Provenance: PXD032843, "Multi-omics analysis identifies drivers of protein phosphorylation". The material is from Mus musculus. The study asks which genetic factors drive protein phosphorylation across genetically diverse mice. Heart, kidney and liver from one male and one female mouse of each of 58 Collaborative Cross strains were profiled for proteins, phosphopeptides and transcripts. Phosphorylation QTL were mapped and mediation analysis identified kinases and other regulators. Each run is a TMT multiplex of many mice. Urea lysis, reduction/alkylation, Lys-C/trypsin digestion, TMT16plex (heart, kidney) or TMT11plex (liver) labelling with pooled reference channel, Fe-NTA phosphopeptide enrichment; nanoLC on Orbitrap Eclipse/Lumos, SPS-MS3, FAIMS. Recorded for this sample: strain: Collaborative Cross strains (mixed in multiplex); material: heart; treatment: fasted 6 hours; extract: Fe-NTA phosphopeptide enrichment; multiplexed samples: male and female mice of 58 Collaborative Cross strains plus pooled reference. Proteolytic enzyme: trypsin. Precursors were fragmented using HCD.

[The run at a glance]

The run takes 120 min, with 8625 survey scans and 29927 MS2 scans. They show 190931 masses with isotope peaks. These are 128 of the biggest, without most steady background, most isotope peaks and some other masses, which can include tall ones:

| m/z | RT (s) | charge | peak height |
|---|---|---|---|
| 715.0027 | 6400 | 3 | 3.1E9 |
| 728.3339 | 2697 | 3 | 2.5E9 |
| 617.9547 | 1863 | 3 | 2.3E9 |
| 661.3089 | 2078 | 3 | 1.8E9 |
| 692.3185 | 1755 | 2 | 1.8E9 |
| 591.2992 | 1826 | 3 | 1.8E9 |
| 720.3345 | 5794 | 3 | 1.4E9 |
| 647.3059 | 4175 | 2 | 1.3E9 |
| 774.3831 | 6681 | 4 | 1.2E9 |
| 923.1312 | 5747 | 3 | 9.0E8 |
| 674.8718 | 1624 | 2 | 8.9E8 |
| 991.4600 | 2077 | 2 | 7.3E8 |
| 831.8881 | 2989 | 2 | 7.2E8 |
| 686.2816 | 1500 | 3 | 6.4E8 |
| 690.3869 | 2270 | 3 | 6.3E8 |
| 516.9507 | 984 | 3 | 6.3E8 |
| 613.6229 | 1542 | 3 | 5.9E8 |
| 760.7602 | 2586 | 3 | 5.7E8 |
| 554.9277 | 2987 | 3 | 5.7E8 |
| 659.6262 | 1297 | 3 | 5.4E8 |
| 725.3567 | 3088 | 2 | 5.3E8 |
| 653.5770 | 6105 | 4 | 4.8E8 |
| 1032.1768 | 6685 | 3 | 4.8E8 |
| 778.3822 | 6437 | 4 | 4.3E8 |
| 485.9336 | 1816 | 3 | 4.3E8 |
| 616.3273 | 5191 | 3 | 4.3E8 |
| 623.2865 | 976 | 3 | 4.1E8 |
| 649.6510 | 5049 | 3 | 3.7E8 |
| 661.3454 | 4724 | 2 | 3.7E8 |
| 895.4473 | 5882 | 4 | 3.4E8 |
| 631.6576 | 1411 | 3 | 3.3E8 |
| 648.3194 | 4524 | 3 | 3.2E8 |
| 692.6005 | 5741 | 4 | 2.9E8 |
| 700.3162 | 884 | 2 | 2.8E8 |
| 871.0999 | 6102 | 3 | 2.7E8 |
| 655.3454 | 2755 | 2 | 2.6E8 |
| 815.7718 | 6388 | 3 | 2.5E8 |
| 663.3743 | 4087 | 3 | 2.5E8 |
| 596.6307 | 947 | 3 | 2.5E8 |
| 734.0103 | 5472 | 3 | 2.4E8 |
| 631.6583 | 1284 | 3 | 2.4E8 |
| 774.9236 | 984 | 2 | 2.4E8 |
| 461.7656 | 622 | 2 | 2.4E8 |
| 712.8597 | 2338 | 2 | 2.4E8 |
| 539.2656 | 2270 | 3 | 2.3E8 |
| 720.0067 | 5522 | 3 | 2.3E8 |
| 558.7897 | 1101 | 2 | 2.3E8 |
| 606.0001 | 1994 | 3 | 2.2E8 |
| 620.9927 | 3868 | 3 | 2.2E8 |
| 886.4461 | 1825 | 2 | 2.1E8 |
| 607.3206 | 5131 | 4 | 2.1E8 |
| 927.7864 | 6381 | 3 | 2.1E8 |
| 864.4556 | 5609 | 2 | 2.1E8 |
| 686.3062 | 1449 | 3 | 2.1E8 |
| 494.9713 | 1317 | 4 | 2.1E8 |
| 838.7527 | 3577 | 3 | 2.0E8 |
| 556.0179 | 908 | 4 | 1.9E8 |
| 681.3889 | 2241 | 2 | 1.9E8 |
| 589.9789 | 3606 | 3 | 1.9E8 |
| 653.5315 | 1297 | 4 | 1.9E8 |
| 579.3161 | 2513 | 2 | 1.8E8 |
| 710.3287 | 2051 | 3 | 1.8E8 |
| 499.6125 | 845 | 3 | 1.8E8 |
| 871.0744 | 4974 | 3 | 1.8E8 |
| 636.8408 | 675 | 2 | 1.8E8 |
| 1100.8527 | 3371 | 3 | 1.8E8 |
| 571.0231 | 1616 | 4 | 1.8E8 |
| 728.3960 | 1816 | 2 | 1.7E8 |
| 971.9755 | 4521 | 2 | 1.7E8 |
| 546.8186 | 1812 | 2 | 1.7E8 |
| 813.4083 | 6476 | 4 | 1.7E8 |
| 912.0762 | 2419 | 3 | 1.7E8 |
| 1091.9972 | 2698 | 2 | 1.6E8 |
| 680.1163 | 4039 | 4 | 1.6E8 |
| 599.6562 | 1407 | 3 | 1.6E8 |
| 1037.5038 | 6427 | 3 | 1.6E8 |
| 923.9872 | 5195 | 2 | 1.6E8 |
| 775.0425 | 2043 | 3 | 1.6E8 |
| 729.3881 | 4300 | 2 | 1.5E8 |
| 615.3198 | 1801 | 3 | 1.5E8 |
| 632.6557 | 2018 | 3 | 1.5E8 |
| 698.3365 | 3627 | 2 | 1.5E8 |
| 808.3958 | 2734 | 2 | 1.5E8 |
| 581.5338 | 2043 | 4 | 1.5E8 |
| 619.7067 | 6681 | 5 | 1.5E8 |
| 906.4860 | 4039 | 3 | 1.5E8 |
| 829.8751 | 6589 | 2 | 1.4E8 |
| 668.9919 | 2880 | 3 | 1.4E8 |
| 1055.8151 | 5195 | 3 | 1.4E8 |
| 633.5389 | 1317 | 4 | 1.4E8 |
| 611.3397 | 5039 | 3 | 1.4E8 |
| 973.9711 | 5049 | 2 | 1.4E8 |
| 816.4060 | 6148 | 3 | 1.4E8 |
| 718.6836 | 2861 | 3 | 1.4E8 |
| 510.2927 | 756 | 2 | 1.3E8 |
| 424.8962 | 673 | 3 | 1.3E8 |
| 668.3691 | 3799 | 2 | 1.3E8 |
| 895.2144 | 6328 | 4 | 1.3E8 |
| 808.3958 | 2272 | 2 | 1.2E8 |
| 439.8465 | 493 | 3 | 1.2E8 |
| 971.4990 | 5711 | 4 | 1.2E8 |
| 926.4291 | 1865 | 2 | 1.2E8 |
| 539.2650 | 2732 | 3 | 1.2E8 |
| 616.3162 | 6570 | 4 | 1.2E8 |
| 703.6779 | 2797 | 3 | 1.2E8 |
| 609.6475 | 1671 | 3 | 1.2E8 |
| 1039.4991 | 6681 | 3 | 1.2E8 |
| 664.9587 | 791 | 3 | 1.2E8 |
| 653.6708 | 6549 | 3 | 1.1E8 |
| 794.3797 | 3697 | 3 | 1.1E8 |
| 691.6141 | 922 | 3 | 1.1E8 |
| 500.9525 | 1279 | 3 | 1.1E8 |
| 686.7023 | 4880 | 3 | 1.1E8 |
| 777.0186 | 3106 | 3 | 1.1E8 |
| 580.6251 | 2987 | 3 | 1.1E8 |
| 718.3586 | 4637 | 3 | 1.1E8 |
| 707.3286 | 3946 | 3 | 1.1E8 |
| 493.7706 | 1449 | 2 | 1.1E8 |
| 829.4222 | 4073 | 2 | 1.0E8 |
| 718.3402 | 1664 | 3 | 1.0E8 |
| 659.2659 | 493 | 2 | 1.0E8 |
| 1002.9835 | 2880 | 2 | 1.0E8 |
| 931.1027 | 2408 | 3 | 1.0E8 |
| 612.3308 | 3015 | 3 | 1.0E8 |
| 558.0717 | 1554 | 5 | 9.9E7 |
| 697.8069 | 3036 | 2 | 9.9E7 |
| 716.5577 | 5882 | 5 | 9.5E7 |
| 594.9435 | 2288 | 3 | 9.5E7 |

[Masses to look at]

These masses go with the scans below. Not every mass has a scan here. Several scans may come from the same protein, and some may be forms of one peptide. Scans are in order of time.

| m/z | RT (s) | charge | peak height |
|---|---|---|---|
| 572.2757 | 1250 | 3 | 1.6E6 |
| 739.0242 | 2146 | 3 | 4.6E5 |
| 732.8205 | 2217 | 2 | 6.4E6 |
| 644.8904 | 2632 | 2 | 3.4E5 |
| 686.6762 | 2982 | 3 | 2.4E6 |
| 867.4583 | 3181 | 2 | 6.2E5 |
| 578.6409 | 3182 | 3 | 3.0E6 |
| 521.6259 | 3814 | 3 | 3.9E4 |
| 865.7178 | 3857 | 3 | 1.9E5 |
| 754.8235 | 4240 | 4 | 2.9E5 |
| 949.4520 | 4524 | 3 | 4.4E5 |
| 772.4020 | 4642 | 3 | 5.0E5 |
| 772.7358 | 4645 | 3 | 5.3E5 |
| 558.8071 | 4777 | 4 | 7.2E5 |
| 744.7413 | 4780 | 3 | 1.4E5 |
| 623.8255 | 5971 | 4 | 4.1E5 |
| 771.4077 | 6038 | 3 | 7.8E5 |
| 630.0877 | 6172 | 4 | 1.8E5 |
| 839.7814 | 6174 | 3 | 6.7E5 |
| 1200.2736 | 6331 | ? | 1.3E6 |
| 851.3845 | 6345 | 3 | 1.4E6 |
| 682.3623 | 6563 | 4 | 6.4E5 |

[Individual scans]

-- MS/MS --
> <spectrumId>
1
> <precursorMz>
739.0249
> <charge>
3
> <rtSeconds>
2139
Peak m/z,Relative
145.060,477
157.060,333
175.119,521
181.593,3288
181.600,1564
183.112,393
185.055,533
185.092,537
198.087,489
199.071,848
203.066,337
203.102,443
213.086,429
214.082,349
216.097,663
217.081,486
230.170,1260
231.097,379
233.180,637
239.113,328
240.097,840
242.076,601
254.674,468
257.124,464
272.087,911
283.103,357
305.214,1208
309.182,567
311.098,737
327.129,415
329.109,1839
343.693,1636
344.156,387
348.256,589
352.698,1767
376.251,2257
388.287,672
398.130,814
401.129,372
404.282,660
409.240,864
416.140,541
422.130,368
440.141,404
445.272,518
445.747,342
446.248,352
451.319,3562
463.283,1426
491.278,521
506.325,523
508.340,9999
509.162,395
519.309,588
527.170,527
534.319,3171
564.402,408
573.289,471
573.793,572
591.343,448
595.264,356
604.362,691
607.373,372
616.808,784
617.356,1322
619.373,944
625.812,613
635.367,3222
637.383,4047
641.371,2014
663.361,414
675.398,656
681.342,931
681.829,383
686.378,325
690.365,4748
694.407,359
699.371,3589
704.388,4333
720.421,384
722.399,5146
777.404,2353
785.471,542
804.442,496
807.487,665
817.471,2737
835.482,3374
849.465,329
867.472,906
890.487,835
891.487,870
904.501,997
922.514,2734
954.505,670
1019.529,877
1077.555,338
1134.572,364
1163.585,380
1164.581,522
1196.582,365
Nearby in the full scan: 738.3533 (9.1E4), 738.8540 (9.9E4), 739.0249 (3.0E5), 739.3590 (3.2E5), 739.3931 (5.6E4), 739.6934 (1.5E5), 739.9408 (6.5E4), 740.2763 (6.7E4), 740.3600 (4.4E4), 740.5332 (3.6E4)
Peptide call: (tmtpro)-ASATSLSGS(ph)DSETEGK(tmtpro) (0.90)
Source protein: Cap-specific mRNA (nucleoside-2'-O-)-methyltransferase 1 (Cmtr1, Q9DBC3)
Annotation:
y1	451.319
y2	508.340
y2²⁺	254.674
y3	637.383
y5	867.472
y6	954.505
b1	376.251
b2	463.283
b3	534.319
b4	635.367
b5	722.399
b6	835.482
b7	922.514
y3-H2O	619.373
y4-H2O	720.421
y5-H2O	849.465
b2-H2O	445.272
b4-H2O	617.356
b5-H2O	704.388
b6-H2O	817.471
b7-H2O	904.501
b10-H3PO4	1163.585
a1	348.256
a3	506.325
a4	607.373
a5	694.407
a6	807.487
internal SG	145.060
internal DS-H2O	185.055
internal SE-H2O	199.071
internal DS	203.066
internal ET-CO	203.102
internal ET-H2O	213.086
internal SE	217.081
internal ET	231.097
tag ion	305.214
b10-H3PO4 isotope	1164.581

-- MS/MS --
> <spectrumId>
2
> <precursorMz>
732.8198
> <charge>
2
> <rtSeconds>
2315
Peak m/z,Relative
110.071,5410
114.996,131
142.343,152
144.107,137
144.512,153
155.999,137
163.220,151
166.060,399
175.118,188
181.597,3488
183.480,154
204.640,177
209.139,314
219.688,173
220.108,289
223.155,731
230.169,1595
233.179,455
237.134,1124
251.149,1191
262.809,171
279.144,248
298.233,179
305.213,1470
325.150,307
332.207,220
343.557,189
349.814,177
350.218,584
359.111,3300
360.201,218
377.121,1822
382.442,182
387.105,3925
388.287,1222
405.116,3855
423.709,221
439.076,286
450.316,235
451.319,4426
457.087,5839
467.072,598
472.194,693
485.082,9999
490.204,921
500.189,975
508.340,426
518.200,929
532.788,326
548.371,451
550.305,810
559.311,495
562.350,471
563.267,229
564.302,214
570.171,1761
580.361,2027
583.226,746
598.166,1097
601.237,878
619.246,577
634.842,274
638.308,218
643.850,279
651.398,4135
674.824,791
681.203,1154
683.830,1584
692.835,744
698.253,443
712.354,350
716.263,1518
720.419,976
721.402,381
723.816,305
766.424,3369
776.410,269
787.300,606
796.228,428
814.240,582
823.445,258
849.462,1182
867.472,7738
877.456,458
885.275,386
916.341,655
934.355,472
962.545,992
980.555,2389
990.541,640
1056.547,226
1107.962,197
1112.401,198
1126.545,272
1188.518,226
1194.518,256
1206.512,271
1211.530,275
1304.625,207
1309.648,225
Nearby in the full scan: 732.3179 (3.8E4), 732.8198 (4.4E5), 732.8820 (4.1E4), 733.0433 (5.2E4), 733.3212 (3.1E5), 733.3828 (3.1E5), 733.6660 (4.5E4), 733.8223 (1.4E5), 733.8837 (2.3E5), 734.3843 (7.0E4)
Peptide call: none found

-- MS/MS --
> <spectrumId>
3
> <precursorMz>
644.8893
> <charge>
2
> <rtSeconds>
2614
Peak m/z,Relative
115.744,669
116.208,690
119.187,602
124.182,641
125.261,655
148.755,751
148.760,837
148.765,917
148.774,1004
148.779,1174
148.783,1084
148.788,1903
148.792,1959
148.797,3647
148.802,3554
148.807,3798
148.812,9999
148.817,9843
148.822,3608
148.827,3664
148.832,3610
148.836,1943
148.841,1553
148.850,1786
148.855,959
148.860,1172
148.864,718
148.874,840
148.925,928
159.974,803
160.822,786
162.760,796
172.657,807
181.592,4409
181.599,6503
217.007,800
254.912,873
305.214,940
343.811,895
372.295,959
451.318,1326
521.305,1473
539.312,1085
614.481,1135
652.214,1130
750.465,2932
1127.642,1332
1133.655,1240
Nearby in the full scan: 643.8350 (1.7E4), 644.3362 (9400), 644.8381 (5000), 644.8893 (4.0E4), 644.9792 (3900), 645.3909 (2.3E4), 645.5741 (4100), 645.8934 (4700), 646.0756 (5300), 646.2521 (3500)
Peptide call: no reliable match

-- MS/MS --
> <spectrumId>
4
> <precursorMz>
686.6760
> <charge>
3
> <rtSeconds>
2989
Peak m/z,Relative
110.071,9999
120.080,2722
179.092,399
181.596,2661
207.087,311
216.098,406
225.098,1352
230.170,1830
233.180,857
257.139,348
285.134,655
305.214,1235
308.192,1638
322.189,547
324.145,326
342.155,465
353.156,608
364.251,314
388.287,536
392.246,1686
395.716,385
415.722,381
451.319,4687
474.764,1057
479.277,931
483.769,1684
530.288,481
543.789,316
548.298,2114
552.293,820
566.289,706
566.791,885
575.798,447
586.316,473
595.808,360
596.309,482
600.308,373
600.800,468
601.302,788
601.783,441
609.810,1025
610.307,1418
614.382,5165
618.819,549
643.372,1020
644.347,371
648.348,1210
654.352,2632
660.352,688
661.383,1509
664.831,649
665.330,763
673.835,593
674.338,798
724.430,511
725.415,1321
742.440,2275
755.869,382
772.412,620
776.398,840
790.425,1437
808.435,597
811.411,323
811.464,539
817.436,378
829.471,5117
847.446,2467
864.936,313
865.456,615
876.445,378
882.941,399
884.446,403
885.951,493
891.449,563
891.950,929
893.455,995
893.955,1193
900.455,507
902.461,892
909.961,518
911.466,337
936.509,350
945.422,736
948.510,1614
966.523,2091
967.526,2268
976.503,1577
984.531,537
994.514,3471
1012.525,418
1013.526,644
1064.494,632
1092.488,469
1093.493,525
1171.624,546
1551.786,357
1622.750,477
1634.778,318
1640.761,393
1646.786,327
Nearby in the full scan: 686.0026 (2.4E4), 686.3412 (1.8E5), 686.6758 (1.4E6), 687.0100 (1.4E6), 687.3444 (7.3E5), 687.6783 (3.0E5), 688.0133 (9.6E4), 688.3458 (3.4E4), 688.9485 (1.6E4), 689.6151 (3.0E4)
Peptide call: (tmtpro)-SSS(ph)LEGFHSQYK(tmtpro) (0.95)
Source protein: GRB2-associated-binding protein 1 (Gab1, Q9QYY0)
Annotation:
y1	451.319
y2	614.382
y3	742.440
y4	829.471
y5	966.523
y5²⁺	483.769
b1	392.246
b2	479.277
b6	945.422
b7	1092.488
y3-H2O	724.430
y3-NH3	725.415
y4-H2O	811.464
y5-H2O²⁺	474.764
b3-H3PO4	548.298
b4-H3PO4	661.383
b5-H3PO4	790.425
b6-H3PO4	847.446
b7-H3PO4	994.514
b8-H3PO4²⁺	566.289
b9-H3PO4²⁺	609.810
b10-H3PO4²⁺	673.835
a1	364.251
a7	1064.494
internal HS-H2O	207.087
internal SQ	216.098
internal HS	225.098
internal FH-CO	257.139
internal FH	285.134
internal GFH	342.155
internal HSQ	353.156
imm. H	110.071
imm. F	120.080
tag ion	305.214
b8-H3PO4²⁺ isotope	566.791
b9-H3PO4²⁺ isotope	610.307
b10-H3PO4²⁺ isotope	674.338
y5 isotope	967.526
b7 isotope	1093.493

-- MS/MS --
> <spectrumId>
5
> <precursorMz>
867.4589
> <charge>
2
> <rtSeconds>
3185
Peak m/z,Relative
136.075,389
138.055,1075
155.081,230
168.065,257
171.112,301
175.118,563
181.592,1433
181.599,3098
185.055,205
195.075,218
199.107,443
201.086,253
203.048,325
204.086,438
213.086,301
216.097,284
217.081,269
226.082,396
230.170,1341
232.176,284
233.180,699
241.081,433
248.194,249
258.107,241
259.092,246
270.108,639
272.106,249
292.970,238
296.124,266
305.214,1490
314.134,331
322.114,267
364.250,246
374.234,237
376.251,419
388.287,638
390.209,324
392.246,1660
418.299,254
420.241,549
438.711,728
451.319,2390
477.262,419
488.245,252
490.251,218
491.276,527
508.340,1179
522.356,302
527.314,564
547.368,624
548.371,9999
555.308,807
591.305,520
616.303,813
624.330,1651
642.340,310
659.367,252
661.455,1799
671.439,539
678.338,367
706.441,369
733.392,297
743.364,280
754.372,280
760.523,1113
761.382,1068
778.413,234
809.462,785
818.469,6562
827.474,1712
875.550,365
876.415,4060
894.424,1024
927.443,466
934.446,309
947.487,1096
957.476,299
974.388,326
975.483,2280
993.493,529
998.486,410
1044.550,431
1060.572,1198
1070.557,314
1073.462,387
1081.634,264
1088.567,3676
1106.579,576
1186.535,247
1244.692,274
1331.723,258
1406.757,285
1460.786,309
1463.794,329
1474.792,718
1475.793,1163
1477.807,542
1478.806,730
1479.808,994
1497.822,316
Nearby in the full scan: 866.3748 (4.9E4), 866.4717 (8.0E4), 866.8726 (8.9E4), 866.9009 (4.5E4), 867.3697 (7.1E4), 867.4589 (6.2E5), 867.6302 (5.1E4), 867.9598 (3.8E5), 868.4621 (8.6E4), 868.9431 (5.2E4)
Peptide call: (tmtpro)-SYS(ph)HDVLPK(tmtpro) (0.99)
Source protein: GRB2-associated-binding protein 1 (Gab1, Q9QYY0)
Annotation:
y1	451.319
y2	548.371
y3	661.455
y4	760.523
y5	875.550
b1	392.246
b2	555.308
b5	974.388
b6	1073.462
b7	1186.535
y7-H3PO4	1081.634
y8-H3PO4	1244.692
b3-H3PO4	624.330
b4-H3PO4	761.382
b5-H3PO4	876.415
b5-H3PO4²⁺	438.711
b6-H3PO4	975.483
b6-H3PO4²⁺	488.245
b7-H3PO4	1088.567
a1	364.250
a2	527.314
precursor-H3PO4²⁺	818.469
imm. Y	136.075
tag ion	305.214

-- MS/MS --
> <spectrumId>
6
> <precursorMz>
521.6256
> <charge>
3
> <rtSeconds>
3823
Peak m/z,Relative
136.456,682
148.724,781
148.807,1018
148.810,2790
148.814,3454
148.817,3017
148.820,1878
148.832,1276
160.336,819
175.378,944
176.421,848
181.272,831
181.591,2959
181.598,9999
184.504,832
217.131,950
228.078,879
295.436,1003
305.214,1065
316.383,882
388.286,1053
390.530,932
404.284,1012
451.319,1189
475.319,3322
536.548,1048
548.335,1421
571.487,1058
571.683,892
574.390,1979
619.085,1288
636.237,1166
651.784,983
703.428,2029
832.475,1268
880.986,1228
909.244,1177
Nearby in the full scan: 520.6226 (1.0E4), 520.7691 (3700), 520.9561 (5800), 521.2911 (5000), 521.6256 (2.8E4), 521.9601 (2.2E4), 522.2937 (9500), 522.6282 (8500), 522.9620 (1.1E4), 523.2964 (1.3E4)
Peptide call: (tmtpro)-VAVEELS(ph)K(tmtpro) (0.85)
Source protein: Ribosyldihydronicotinamide dehydrogenase [quinone] (Nqo2, Q9JI75)
Annotation:
y1	451.319
b1	404.284
b2	475.319
b3	574.390
b4	703.428
b5	832.475
tag ion	305.214

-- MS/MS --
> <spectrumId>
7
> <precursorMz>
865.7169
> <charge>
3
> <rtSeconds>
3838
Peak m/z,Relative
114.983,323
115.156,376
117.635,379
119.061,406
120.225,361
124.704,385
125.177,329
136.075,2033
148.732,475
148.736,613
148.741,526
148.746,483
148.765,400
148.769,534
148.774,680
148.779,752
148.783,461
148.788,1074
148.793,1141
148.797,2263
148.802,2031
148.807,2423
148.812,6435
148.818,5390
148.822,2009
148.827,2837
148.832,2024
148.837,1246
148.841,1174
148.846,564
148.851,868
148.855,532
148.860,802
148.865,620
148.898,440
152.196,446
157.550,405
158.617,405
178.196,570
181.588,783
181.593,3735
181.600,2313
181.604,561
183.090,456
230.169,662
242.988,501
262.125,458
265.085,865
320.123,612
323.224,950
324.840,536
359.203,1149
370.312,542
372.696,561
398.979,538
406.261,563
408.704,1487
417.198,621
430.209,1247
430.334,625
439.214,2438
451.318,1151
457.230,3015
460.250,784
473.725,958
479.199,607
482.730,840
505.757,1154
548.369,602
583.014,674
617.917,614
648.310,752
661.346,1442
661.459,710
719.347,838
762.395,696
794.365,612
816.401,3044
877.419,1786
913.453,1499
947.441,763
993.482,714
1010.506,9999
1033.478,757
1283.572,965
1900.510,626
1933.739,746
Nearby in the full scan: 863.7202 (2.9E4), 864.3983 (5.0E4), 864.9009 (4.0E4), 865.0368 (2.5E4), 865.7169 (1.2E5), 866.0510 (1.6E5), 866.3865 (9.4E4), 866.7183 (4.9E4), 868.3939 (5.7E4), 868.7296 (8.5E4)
Peptide call: (tmtpro)-TAS(ph)DTDSSYC(cam)IPPPAGMTPSR (0.75) / (tmtpro)-TASDT(ph)DSSYC(cam)IPPPAGMTPSR (0.25)
The doubt is over which residue is modified.
Source protein: GRB2-associated-binding protein 1 (Gab1, Q9QYY0)
Annotation (best match):
y3	359.203
y4	460.250
y6	648.310
y7	719.347
y8	816.401
y8²⁺	408.704
y9	913.453
y9²⁺	457.230
y10	1010.506
y10²⁺	505.757
b1	406.261
y10-NH3	993.482
b4-H3PO4	661.346
b5-H3PO4	762.395
b6-H3PO4	877.419
imm. Y	136.075

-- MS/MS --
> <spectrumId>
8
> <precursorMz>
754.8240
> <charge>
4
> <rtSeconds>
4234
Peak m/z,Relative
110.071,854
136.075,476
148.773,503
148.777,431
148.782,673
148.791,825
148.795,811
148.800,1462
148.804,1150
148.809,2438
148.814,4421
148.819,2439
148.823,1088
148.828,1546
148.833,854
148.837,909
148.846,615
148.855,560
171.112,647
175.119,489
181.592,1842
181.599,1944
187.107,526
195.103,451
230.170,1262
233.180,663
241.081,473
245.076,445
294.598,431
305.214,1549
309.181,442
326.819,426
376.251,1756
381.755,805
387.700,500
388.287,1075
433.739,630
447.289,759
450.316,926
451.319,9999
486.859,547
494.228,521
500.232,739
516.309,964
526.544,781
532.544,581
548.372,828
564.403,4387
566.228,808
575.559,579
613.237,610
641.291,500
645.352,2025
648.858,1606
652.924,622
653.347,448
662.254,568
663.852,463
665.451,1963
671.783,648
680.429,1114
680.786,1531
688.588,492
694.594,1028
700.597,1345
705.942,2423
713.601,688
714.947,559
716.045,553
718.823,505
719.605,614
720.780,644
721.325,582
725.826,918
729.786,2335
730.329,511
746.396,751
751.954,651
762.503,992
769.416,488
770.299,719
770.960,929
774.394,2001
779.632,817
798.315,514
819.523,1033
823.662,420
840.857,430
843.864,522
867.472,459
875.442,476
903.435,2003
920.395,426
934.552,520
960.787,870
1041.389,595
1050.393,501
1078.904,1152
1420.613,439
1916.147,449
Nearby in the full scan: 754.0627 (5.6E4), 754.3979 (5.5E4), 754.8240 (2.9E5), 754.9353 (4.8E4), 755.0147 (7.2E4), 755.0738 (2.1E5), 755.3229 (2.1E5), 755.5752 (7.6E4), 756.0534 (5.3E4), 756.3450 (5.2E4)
Peptide call: none found

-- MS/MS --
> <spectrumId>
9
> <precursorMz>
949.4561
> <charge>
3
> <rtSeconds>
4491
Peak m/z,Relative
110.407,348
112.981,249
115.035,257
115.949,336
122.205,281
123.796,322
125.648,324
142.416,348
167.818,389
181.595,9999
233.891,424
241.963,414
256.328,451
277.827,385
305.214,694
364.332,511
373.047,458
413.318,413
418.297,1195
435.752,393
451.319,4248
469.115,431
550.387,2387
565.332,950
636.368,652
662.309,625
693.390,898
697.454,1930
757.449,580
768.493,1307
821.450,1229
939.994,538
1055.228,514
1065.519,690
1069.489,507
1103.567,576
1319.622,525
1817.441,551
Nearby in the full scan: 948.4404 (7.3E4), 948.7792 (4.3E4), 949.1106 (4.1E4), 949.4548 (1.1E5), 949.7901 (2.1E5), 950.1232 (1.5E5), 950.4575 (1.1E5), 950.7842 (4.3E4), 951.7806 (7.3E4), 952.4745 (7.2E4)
Peptide call: unassigned

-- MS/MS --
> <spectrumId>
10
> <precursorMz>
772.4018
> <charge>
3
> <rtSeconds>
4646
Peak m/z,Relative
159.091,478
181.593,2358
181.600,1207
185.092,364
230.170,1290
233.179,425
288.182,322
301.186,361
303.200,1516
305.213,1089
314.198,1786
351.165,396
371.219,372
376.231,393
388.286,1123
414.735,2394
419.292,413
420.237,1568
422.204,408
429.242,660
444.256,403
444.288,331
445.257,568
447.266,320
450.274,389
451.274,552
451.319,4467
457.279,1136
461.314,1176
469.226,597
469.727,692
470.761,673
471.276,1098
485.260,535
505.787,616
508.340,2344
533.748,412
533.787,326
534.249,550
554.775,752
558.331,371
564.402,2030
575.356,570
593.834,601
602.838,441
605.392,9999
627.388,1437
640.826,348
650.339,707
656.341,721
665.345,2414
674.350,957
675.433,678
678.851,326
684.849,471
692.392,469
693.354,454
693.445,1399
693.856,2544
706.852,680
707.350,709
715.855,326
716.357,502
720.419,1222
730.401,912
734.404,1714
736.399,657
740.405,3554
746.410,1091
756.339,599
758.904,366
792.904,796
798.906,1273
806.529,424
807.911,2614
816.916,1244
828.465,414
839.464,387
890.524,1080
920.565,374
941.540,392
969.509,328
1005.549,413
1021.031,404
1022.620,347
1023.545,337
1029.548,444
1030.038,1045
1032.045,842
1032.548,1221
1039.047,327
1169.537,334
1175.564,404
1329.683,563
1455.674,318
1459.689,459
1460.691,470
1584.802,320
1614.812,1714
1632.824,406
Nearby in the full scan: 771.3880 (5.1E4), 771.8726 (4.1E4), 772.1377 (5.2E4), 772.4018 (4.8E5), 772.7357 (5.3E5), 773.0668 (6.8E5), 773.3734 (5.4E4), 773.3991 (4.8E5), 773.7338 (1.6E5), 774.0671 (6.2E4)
Peptide call: (tmtpro)-RPS(ph)PDEPMTNLELK(tmtpro) (0.99)
Source protein: Cysteine and histidine-rich domain-containing protein 1 (Chordc1, Q9D1P4)
Annotation:
y1	451.319
y2	564.402
y3	693.445
y4	806.529
y5	920.565
b1	461.314
b5²⁺	469.226
b6²⁺	533.748
y3-H2O	675.433
b3-H3PO4	627.388
b3-H2O	707.350
b3-H3PO4²⁺	314.198
b5-H3PO4	839.464
b5-H3PO4²⁺	420.237
tag ion	305.213
b5²⁺ isotope	469.727
b6²⁺ isotope	534.249

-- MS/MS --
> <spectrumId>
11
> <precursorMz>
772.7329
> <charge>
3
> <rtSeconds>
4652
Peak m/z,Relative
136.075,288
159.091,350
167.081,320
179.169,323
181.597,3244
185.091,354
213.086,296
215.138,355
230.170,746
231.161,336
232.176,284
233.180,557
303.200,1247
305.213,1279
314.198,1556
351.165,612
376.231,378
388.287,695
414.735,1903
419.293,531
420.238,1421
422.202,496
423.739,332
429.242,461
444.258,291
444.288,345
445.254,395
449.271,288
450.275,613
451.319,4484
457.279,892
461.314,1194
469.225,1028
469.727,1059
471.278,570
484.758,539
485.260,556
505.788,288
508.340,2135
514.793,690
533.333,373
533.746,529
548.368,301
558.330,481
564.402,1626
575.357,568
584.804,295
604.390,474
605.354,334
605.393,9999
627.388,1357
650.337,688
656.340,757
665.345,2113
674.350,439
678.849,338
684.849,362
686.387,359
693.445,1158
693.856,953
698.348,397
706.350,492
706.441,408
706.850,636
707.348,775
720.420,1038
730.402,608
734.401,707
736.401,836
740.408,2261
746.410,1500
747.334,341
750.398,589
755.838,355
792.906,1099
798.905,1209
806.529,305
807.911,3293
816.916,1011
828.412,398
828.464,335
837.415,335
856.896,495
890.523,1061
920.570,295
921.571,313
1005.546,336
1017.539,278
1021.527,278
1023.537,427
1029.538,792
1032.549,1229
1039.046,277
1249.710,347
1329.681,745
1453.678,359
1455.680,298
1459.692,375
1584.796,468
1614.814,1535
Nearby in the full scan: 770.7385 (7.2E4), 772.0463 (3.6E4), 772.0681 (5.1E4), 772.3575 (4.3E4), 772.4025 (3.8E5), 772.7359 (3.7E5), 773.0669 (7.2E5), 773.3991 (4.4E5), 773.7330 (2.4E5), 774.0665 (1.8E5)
Peptide call: (tmtpro)-RPS(ph)PDEPMTNLELK(tmtpro) isolated at M+1 (0.80)
Source protein: Cysteine and histidine-rich domain-containing protein 1 (Chordc1, Q9D1P4), if the peptide is right
Annotation:
y1	451.319
y2	564.402
y3	693.445
y4	806.529
y5	920.570
y8	1249.710
b1	461.314
b1²⁺	231.161
b5²⁺	469.225
b6²⁺	533.746
b3-H3PO4	627.388
b3-H2O	707.348
b3-H3PO4²⁺	314.198
b5-H3PO4²⁺	420.238
b6-H3PO4²⁺	484.758
b10-H3PO4²⁺	706.350
tag ion	305.213
b5²⁺ isotope	469.727
b6-H3PO4²⁺ isotope	485.260
b10-H3PO4²⁺ isotope	706.850
y5 isotope	921.571

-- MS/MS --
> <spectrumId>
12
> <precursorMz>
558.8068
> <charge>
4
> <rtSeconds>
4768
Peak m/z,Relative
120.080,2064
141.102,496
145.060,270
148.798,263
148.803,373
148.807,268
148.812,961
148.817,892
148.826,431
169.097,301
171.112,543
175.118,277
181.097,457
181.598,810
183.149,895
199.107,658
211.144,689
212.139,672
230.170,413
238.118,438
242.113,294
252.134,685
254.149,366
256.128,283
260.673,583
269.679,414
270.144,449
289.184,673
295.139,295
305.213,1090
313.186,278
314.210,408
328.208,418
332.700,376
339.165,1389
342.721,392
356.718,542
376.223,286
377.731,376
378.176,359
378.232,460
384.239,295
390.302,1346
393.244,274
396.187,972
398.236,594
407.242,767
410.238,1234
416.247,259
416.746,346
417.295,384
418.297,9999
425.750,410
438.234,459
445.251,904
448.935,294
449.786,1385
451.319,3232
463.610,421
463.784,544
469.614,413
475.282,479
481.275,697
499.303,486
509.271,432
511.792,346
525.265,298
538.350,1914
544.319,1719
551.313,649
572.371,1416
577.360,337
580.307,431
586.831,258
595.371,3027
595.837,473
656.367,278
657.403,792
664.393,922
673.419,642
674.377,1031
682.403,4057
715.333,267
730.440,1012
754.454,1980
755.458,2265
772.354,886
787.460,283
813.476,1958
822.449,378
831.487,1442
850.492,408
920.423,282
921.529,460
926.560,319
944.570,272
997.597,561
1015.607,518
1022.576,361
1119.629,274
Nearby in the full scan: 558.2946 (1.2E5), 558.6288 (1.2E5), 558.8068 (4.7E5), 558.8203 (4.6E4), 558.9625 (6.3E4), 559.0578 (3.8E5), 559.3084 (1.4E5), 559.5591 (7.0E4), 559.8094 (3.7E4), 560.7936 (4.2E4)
Peptide call: (tmtpro)-IPGTGTLAPTAS(ph)VSGSK(tmtpro) (0.95) / (tmtpro)-IPGTGTLAPTASVS(ph)GSK(tmtpro) (0.05)
The doubt is over which residue is modified.
Source protein: Reticulon-2 (Rtn2, O70622)
Annotation (best match):
y1	451.319
y2	538.350
y2²⁺	269.679
y3	595.371
y4	682.403
b1	418.297
b3	572.371
b4	673.419
b5	730.440
b6	831.487
b7	944.570
b8	1015.607
y2-H2O²⁺	260.673
y3-H2O	577.360
y3-H2O²⁺	289.184
y4-H2O	664.393
y4-H2O²⁺	332.700
y6-H3PO4	850.492
y6-H3PO4²⁺	425.750
y7-H3PO4	921.529
y8-H3PO4	1022.576
y8-H3PO4²⁺	511.792
y9-H3PO4	1119.629
y10-H3PO4²⁺	595.837
b6-H2O	813.476
b7-H2O	926.560
b8-H2O	997.597
a1	390.302
internal AP-CO	141.102
internal SG	145.060
internal AP	169.097
internal PT-CO	171.112
internal PT-H2O	181.097
internal PT	199.107
internal PGT-H2O	238.118
internal APT-H2O	252.134
internal PGT	256.128
internal APT	270.144
tag ion	305.213

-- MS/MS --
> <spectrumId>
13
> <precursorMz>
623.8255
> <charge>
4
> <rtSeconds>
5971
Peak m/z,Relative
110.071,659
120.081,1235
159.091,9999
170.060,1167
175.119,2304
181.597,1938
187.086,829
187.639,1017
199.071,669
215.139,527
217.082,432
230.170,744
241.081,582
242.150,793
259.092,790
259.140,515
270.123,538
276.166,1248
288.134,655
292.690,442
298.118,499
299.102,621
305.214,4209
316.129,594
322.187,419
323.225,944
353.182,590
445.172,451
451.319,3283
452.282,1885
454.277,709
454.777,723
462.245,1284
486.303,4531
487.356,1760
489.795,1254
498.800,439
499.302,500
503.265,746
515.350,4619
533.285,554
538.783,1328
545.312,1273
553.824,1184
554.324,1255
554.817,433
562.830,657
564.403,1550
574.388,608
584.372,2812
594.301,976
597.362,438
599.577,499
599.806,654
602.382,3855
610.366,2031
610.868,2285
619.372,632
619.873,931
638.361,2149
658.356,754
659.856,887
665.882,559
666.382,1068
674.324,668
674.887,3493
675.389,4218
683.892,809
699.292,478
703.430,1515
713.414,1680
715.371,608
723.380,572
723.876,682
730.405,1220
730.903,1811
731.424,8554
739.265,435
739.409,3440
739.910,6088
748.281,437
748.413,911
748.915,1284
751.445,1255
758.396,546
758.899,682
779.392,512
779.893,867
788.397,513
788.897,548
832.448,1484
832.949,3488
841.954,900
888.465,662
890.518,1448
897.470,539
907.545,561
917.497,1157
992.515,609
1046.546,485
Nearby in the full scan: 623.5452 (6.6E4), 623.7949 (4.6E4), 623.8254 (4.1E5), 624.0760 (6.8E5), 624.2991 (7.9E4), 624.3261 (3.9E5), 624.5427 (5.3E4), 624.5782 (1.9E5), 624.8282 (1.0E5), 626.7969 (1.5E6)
Peptide call: (tmtpro)-PLSEWEELQAPVRS(ph)PITR (0.99)
Source protein: GRB2-associated-binding protein 1 (Gab1, Q9QYY0)
Annotation:
y1	175.119
y2	276.166
y4	486.303
y8²⁺	503.265
y9²⁺	538.783
y12²⁺	723.876
y13²⁺	788.397
b2	515.350
b3	602.382
b4	731.424
b5	917.497
b6	1046.546
y2-NH3	259.140
y8-H3PO4	907.545
y8-H3PO4²⁺	454.277
y9-H3PO4²⁺	489.795
y10-H3PO4²⁺	553.824
y10-NH3²⁺	594.301
y11-H3PO4²⁺	610.366
y12-H3PO4²⁺	674.887
y13-H3PO4²⁺	739.409
y13-H2O²⁺	779.392
y14-H3PO4²⁺	832.448
b3-H2O	584.372
b4-H2O	713.414
a2	487.356
a3	574.388
a4	703.430
internal SE-H2O	199.071
internal IT	215.139
internal SE	217.082
internal EE-H2O	241.081
internal LQ	242.150
internal EE	259.092
internal EW-CO	288.134
internal EW-H2O	298.118
internal EW	316.129
internal EWE	445.172
imm. W	159.091
tag ion	305.214
y8-H3PO4²⁺ isotope	454.777
y10-H3PO4²⁺ isotope	554.324
y11-H3PO4²⁺ isotope	610.868
y12-H3PO4²⁺ isotope	675.389
y13-H3PO4²⁺ isotope	739.910
y13-H2O²⁺ isotope	779.893
y13²⁺ isotope	788.897

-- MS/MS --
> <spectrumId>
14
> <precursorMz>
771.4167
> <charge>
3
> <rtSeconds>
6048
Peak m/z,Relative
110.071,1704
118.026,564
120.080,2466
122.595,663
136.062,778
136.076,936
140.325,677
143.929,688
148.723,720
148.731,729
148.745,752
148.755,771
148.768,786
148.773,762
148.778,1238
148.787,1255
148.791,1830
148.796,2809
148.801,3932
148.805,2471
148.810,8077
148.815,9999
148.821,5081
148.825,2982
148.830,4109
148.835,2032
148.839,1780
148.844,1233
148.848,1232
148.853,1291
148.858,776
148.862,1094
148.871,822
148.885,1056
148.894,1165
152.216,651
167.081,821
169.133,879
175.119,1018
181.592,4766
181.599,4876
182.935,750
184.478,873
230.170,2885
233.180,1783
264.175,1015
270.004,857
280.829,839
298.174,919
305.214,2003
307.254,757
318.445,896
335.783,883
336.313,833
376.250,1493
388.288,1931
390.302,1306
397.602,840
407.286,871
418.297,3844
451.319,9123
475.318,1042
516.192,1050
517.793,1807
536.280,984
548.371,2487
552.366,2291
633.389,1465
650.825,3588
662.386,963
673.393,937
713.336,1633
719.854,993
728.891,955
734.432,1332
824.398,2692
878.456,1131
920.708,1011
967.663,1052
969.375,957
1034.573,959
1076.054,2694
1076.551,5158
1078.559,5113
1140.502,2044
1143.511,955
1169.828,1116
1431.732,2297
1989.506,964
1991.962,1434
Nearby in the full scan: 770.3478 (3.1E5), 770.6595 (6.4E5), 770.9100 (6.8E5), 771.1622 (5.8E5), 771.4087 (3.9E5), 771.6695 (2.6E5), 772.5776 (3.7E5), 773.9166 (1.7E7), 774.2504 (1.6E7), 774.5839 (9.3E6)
Peptide call: unknown

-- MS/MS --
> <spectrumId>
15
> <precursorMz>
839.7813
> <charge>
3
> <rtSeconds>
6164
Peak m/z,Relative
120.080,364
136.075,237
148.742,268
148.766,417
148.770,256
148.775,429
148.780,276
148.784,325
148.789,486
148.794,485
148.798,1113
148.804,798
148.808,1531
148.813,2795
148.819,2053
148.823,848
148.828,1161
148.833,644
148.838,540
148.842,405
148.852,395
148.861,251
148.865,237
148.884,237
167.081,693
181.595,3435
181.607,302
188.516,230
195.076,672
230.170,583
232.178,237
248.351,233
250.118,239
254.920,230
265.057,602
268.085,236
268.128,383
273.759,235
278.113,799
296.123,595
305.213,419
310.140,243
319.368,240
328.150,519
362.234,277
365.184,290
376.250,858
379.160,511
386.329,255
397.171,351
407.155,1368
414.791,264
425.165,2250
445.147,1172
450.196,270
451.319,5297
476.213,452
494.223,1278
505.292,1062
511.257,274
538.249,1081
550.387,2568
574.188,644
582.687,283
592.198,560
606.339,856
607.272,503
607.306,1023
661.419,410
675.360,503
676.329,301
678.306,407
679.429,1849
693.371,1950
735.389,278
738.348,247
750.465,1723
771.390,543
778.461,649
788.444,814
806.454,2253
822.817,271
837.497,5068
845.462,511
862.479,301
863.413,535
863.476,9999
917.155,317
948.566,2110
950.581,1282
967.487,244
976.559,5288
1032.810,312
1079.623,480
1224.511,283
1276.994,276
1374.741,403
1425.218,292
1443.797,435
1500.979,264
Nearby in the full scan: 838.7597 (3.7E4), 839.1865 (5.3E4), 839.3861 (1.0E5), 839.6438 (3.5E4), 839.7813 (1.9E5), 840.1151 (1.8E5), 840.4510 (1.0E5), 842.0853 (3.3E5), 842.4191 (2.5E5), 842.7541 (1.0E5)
Peptide call: (tmtpro)-AETSLGIPS(ph)PTEISAEVK(tmtpro) (0.95) / (tmtpro)-AETSLGIPSPT(ph)EISAEVK(tmtpro) (0.05)
The doubt is over which residue is modified.
Source protein: Protein FAM114A2 (Fam114a2, Q8VE88)
Annotation (best match):
y1	451.319
y2	550.387
y3	679.429
y4	750.465
y5	837.497
y6	950.581
y7	1079.623
y11²⁺	771.390
b1	376.250
b2	505.292
b3	606.339
b4	693.371
b5	806.454
b6	863.476
b7	976.559
y3-H2O	661.419
y11-H3PO4	1443.797
b4-H2O	675.360
b5-H2O	788.444
b6-H2O	845.462
a5	778.461
a7	948.566
internal PS(ph)	265.057
internal PTE-H2O	310.140
internal PTE	328.150
internal PS(ph)PTE	592.198
tag ion	305.213

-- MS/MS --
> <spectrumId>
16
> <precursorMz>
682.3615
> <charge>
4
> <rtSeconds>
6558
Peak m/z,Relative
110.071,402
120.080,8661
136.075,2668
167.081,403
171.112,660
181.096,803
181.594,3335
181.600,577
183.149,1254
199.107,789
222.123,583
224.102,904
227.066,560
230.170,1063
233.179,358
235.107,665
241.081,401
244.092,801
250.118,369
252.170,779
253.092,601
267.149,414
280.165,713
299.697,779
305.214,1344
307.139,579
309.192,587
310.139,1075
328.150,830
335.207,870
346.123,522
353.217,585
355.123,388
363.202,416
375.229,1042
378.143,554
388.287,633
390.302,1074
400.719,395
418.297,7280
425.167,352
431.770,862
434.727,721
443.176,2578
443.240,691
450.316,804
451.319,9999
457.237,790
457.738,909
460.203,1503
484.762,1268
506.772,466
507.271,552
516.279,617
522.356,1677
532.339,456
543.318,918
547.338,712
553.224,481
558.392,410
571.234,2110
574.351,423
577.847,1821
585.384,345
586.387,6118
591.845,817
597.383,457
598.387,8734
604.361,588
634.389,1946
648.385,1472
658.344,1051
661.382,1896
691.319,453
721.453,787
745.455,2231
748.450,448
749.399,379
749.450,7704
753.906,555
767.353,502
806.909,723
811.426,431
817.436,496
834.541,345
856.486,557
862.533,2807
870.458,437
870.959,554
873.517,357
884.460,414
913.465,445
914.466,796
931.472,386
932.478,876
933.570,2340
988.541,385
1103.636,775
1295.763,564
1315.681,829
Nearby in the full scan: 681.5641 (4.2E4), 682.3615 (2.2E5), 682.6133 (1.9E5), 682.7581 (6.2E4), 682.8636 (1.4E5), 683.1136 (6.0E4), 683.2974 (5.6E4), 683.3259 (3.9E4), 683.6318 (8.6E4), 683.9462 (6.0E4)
Peptide call: (tmtpro)-LPAYLATS(ph)PIPTEDQFFK(tmtpro) (0.85) / (tmtpro)-LPAYLAT(ph)SPIPTEDQFFK(tmtpro) (0.10)
The doubt is over which residue is modified.
Source protein: Phosphatidate phosphatase LPIN2 (Lpin2, Q99PI5)
Annotation (best match):
y1	451.319
y2	598.387
y2²⁺	299.697
y3	745.455
y4	873.517
y5	988.541
y8	1315.681
y8²⁺	658.344
b1	418.297
b3	586.387
b4	749.450
b5	862.533
b6	933.570
y4-NH3	856.486
b8-H3PO4	1103.636
a1	390.302
a3	558.392
a4	721.453
a5	834.541
internal PT-CO	171.112
internal PT-H2O	181.096
internal PT	199.107
internal AY	235.107
internal DQ	244.092
internal PTE-H2O	310.139
internal PTE	328.150
internal TED	346.123
internal S(ph)PI	378.143
internal PTED	443.176
internal PAYLA	516.279
internal PTEDQ	571.234
imm. F	120.080
imm. Y	136.075
tag ion	305.214

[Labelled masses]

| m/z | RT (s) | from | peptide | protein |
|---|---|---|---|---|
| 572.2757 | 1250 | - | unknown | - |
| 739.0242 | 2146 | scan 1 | (tmtpro)-ASATSLSGS(ph)DSETEGK(tmtpro) | Cmtr1 |
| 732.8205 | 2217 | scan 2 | unknown | - |
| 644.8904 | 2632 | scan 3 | unknown | - |
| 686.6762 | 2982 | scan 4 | (tmtpro)-SSS(ph)LEGFHSQYK(tmtpro) | Gab1 |
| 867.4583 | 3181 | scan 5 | (tmtpro)-SYS(ph)HDVLPK(tmtpro) | Gab1 |
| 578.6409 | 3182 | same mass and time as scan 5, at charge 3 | (tmtpro)-SYS(ph)HDVLPK(tmtpro) | Gab1 |
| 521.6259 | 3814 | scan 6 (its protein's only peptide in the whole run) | (tmtpro)-VAVEELS(ph)K(tmtpro) | Nqo2 (rests on one peptide) |
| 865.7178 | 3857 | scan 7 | (tmtpro)-TAS(ph)DTDSSYC(cam)IPPPAGMTPSR (site uncertain) | Gab1 |
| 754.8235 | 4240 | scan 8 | unknown | - |
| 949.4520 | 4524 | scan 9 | unknown | - |
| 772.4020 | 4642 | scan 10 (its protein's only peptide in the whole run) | (tmtpro)-RPS(ph)PDEPMTNLELK(tmtpro) | Chordc1 (rests on one peptide) |
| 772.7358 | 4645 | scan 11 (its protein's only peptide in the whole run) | (tmtpro)-RPS(ph)PDEPMTNLELK(tmtpro) isolated at M+1 (uncertain) | Chordc1, if the peptide is right (rests on one peptide) |
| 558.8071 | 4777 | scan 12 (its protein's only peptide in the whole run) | (tmtpro)-IPGTGTLAPTAS(ph)VSGSK(tmtpro) (site uncertain) | Rtn2 (rests on one peptide) |
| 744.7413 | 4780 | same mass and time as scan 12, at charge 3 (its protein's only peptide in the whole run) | (tmtpro)-IPGTGTLAPTAS(ph)VSGSK(tmtpro) (site uncertain) | Rtn2 (rests on one peptide) |
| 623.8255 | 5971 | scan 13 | (tmtpro)-PLSEWEELQAPVRS(ph)PITR | Gab1 |
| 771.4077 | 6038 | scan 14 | unknown | - |
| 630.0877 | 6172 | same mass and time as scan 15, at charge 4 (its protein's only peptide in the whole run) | (tmtpro)-AETSLGIPS(ph)PTEISAEVK(tmtpro) (site uncertain) | Fam114a2 (rests on one peptide) |
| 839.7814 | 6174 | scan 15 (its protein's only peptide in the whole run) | (tmtpro)-AETSLGIPS(ph)PTEISAEVK(tmtpro) (site uncertain) | Fam114a2 (rests on one peptide) |
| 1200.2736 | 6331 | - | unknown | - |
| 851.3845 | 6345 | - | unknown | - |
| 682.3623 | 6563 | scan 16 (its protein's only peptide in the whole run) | (tmtpro)-LPAYLATS(ph)PIPTEDQFFK(tmtpro) (site uncertain) | Lpin2 (rests on one peptide) |

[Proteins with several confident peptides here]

- Scans 4, 5, 7 and 13: 4 peptides of GRB2-associated-binding protein 1 (Gab1, Q9QYY0). These scans cover residues 264-272, 365-385, 418-429 and 539-556 of its 695 residues.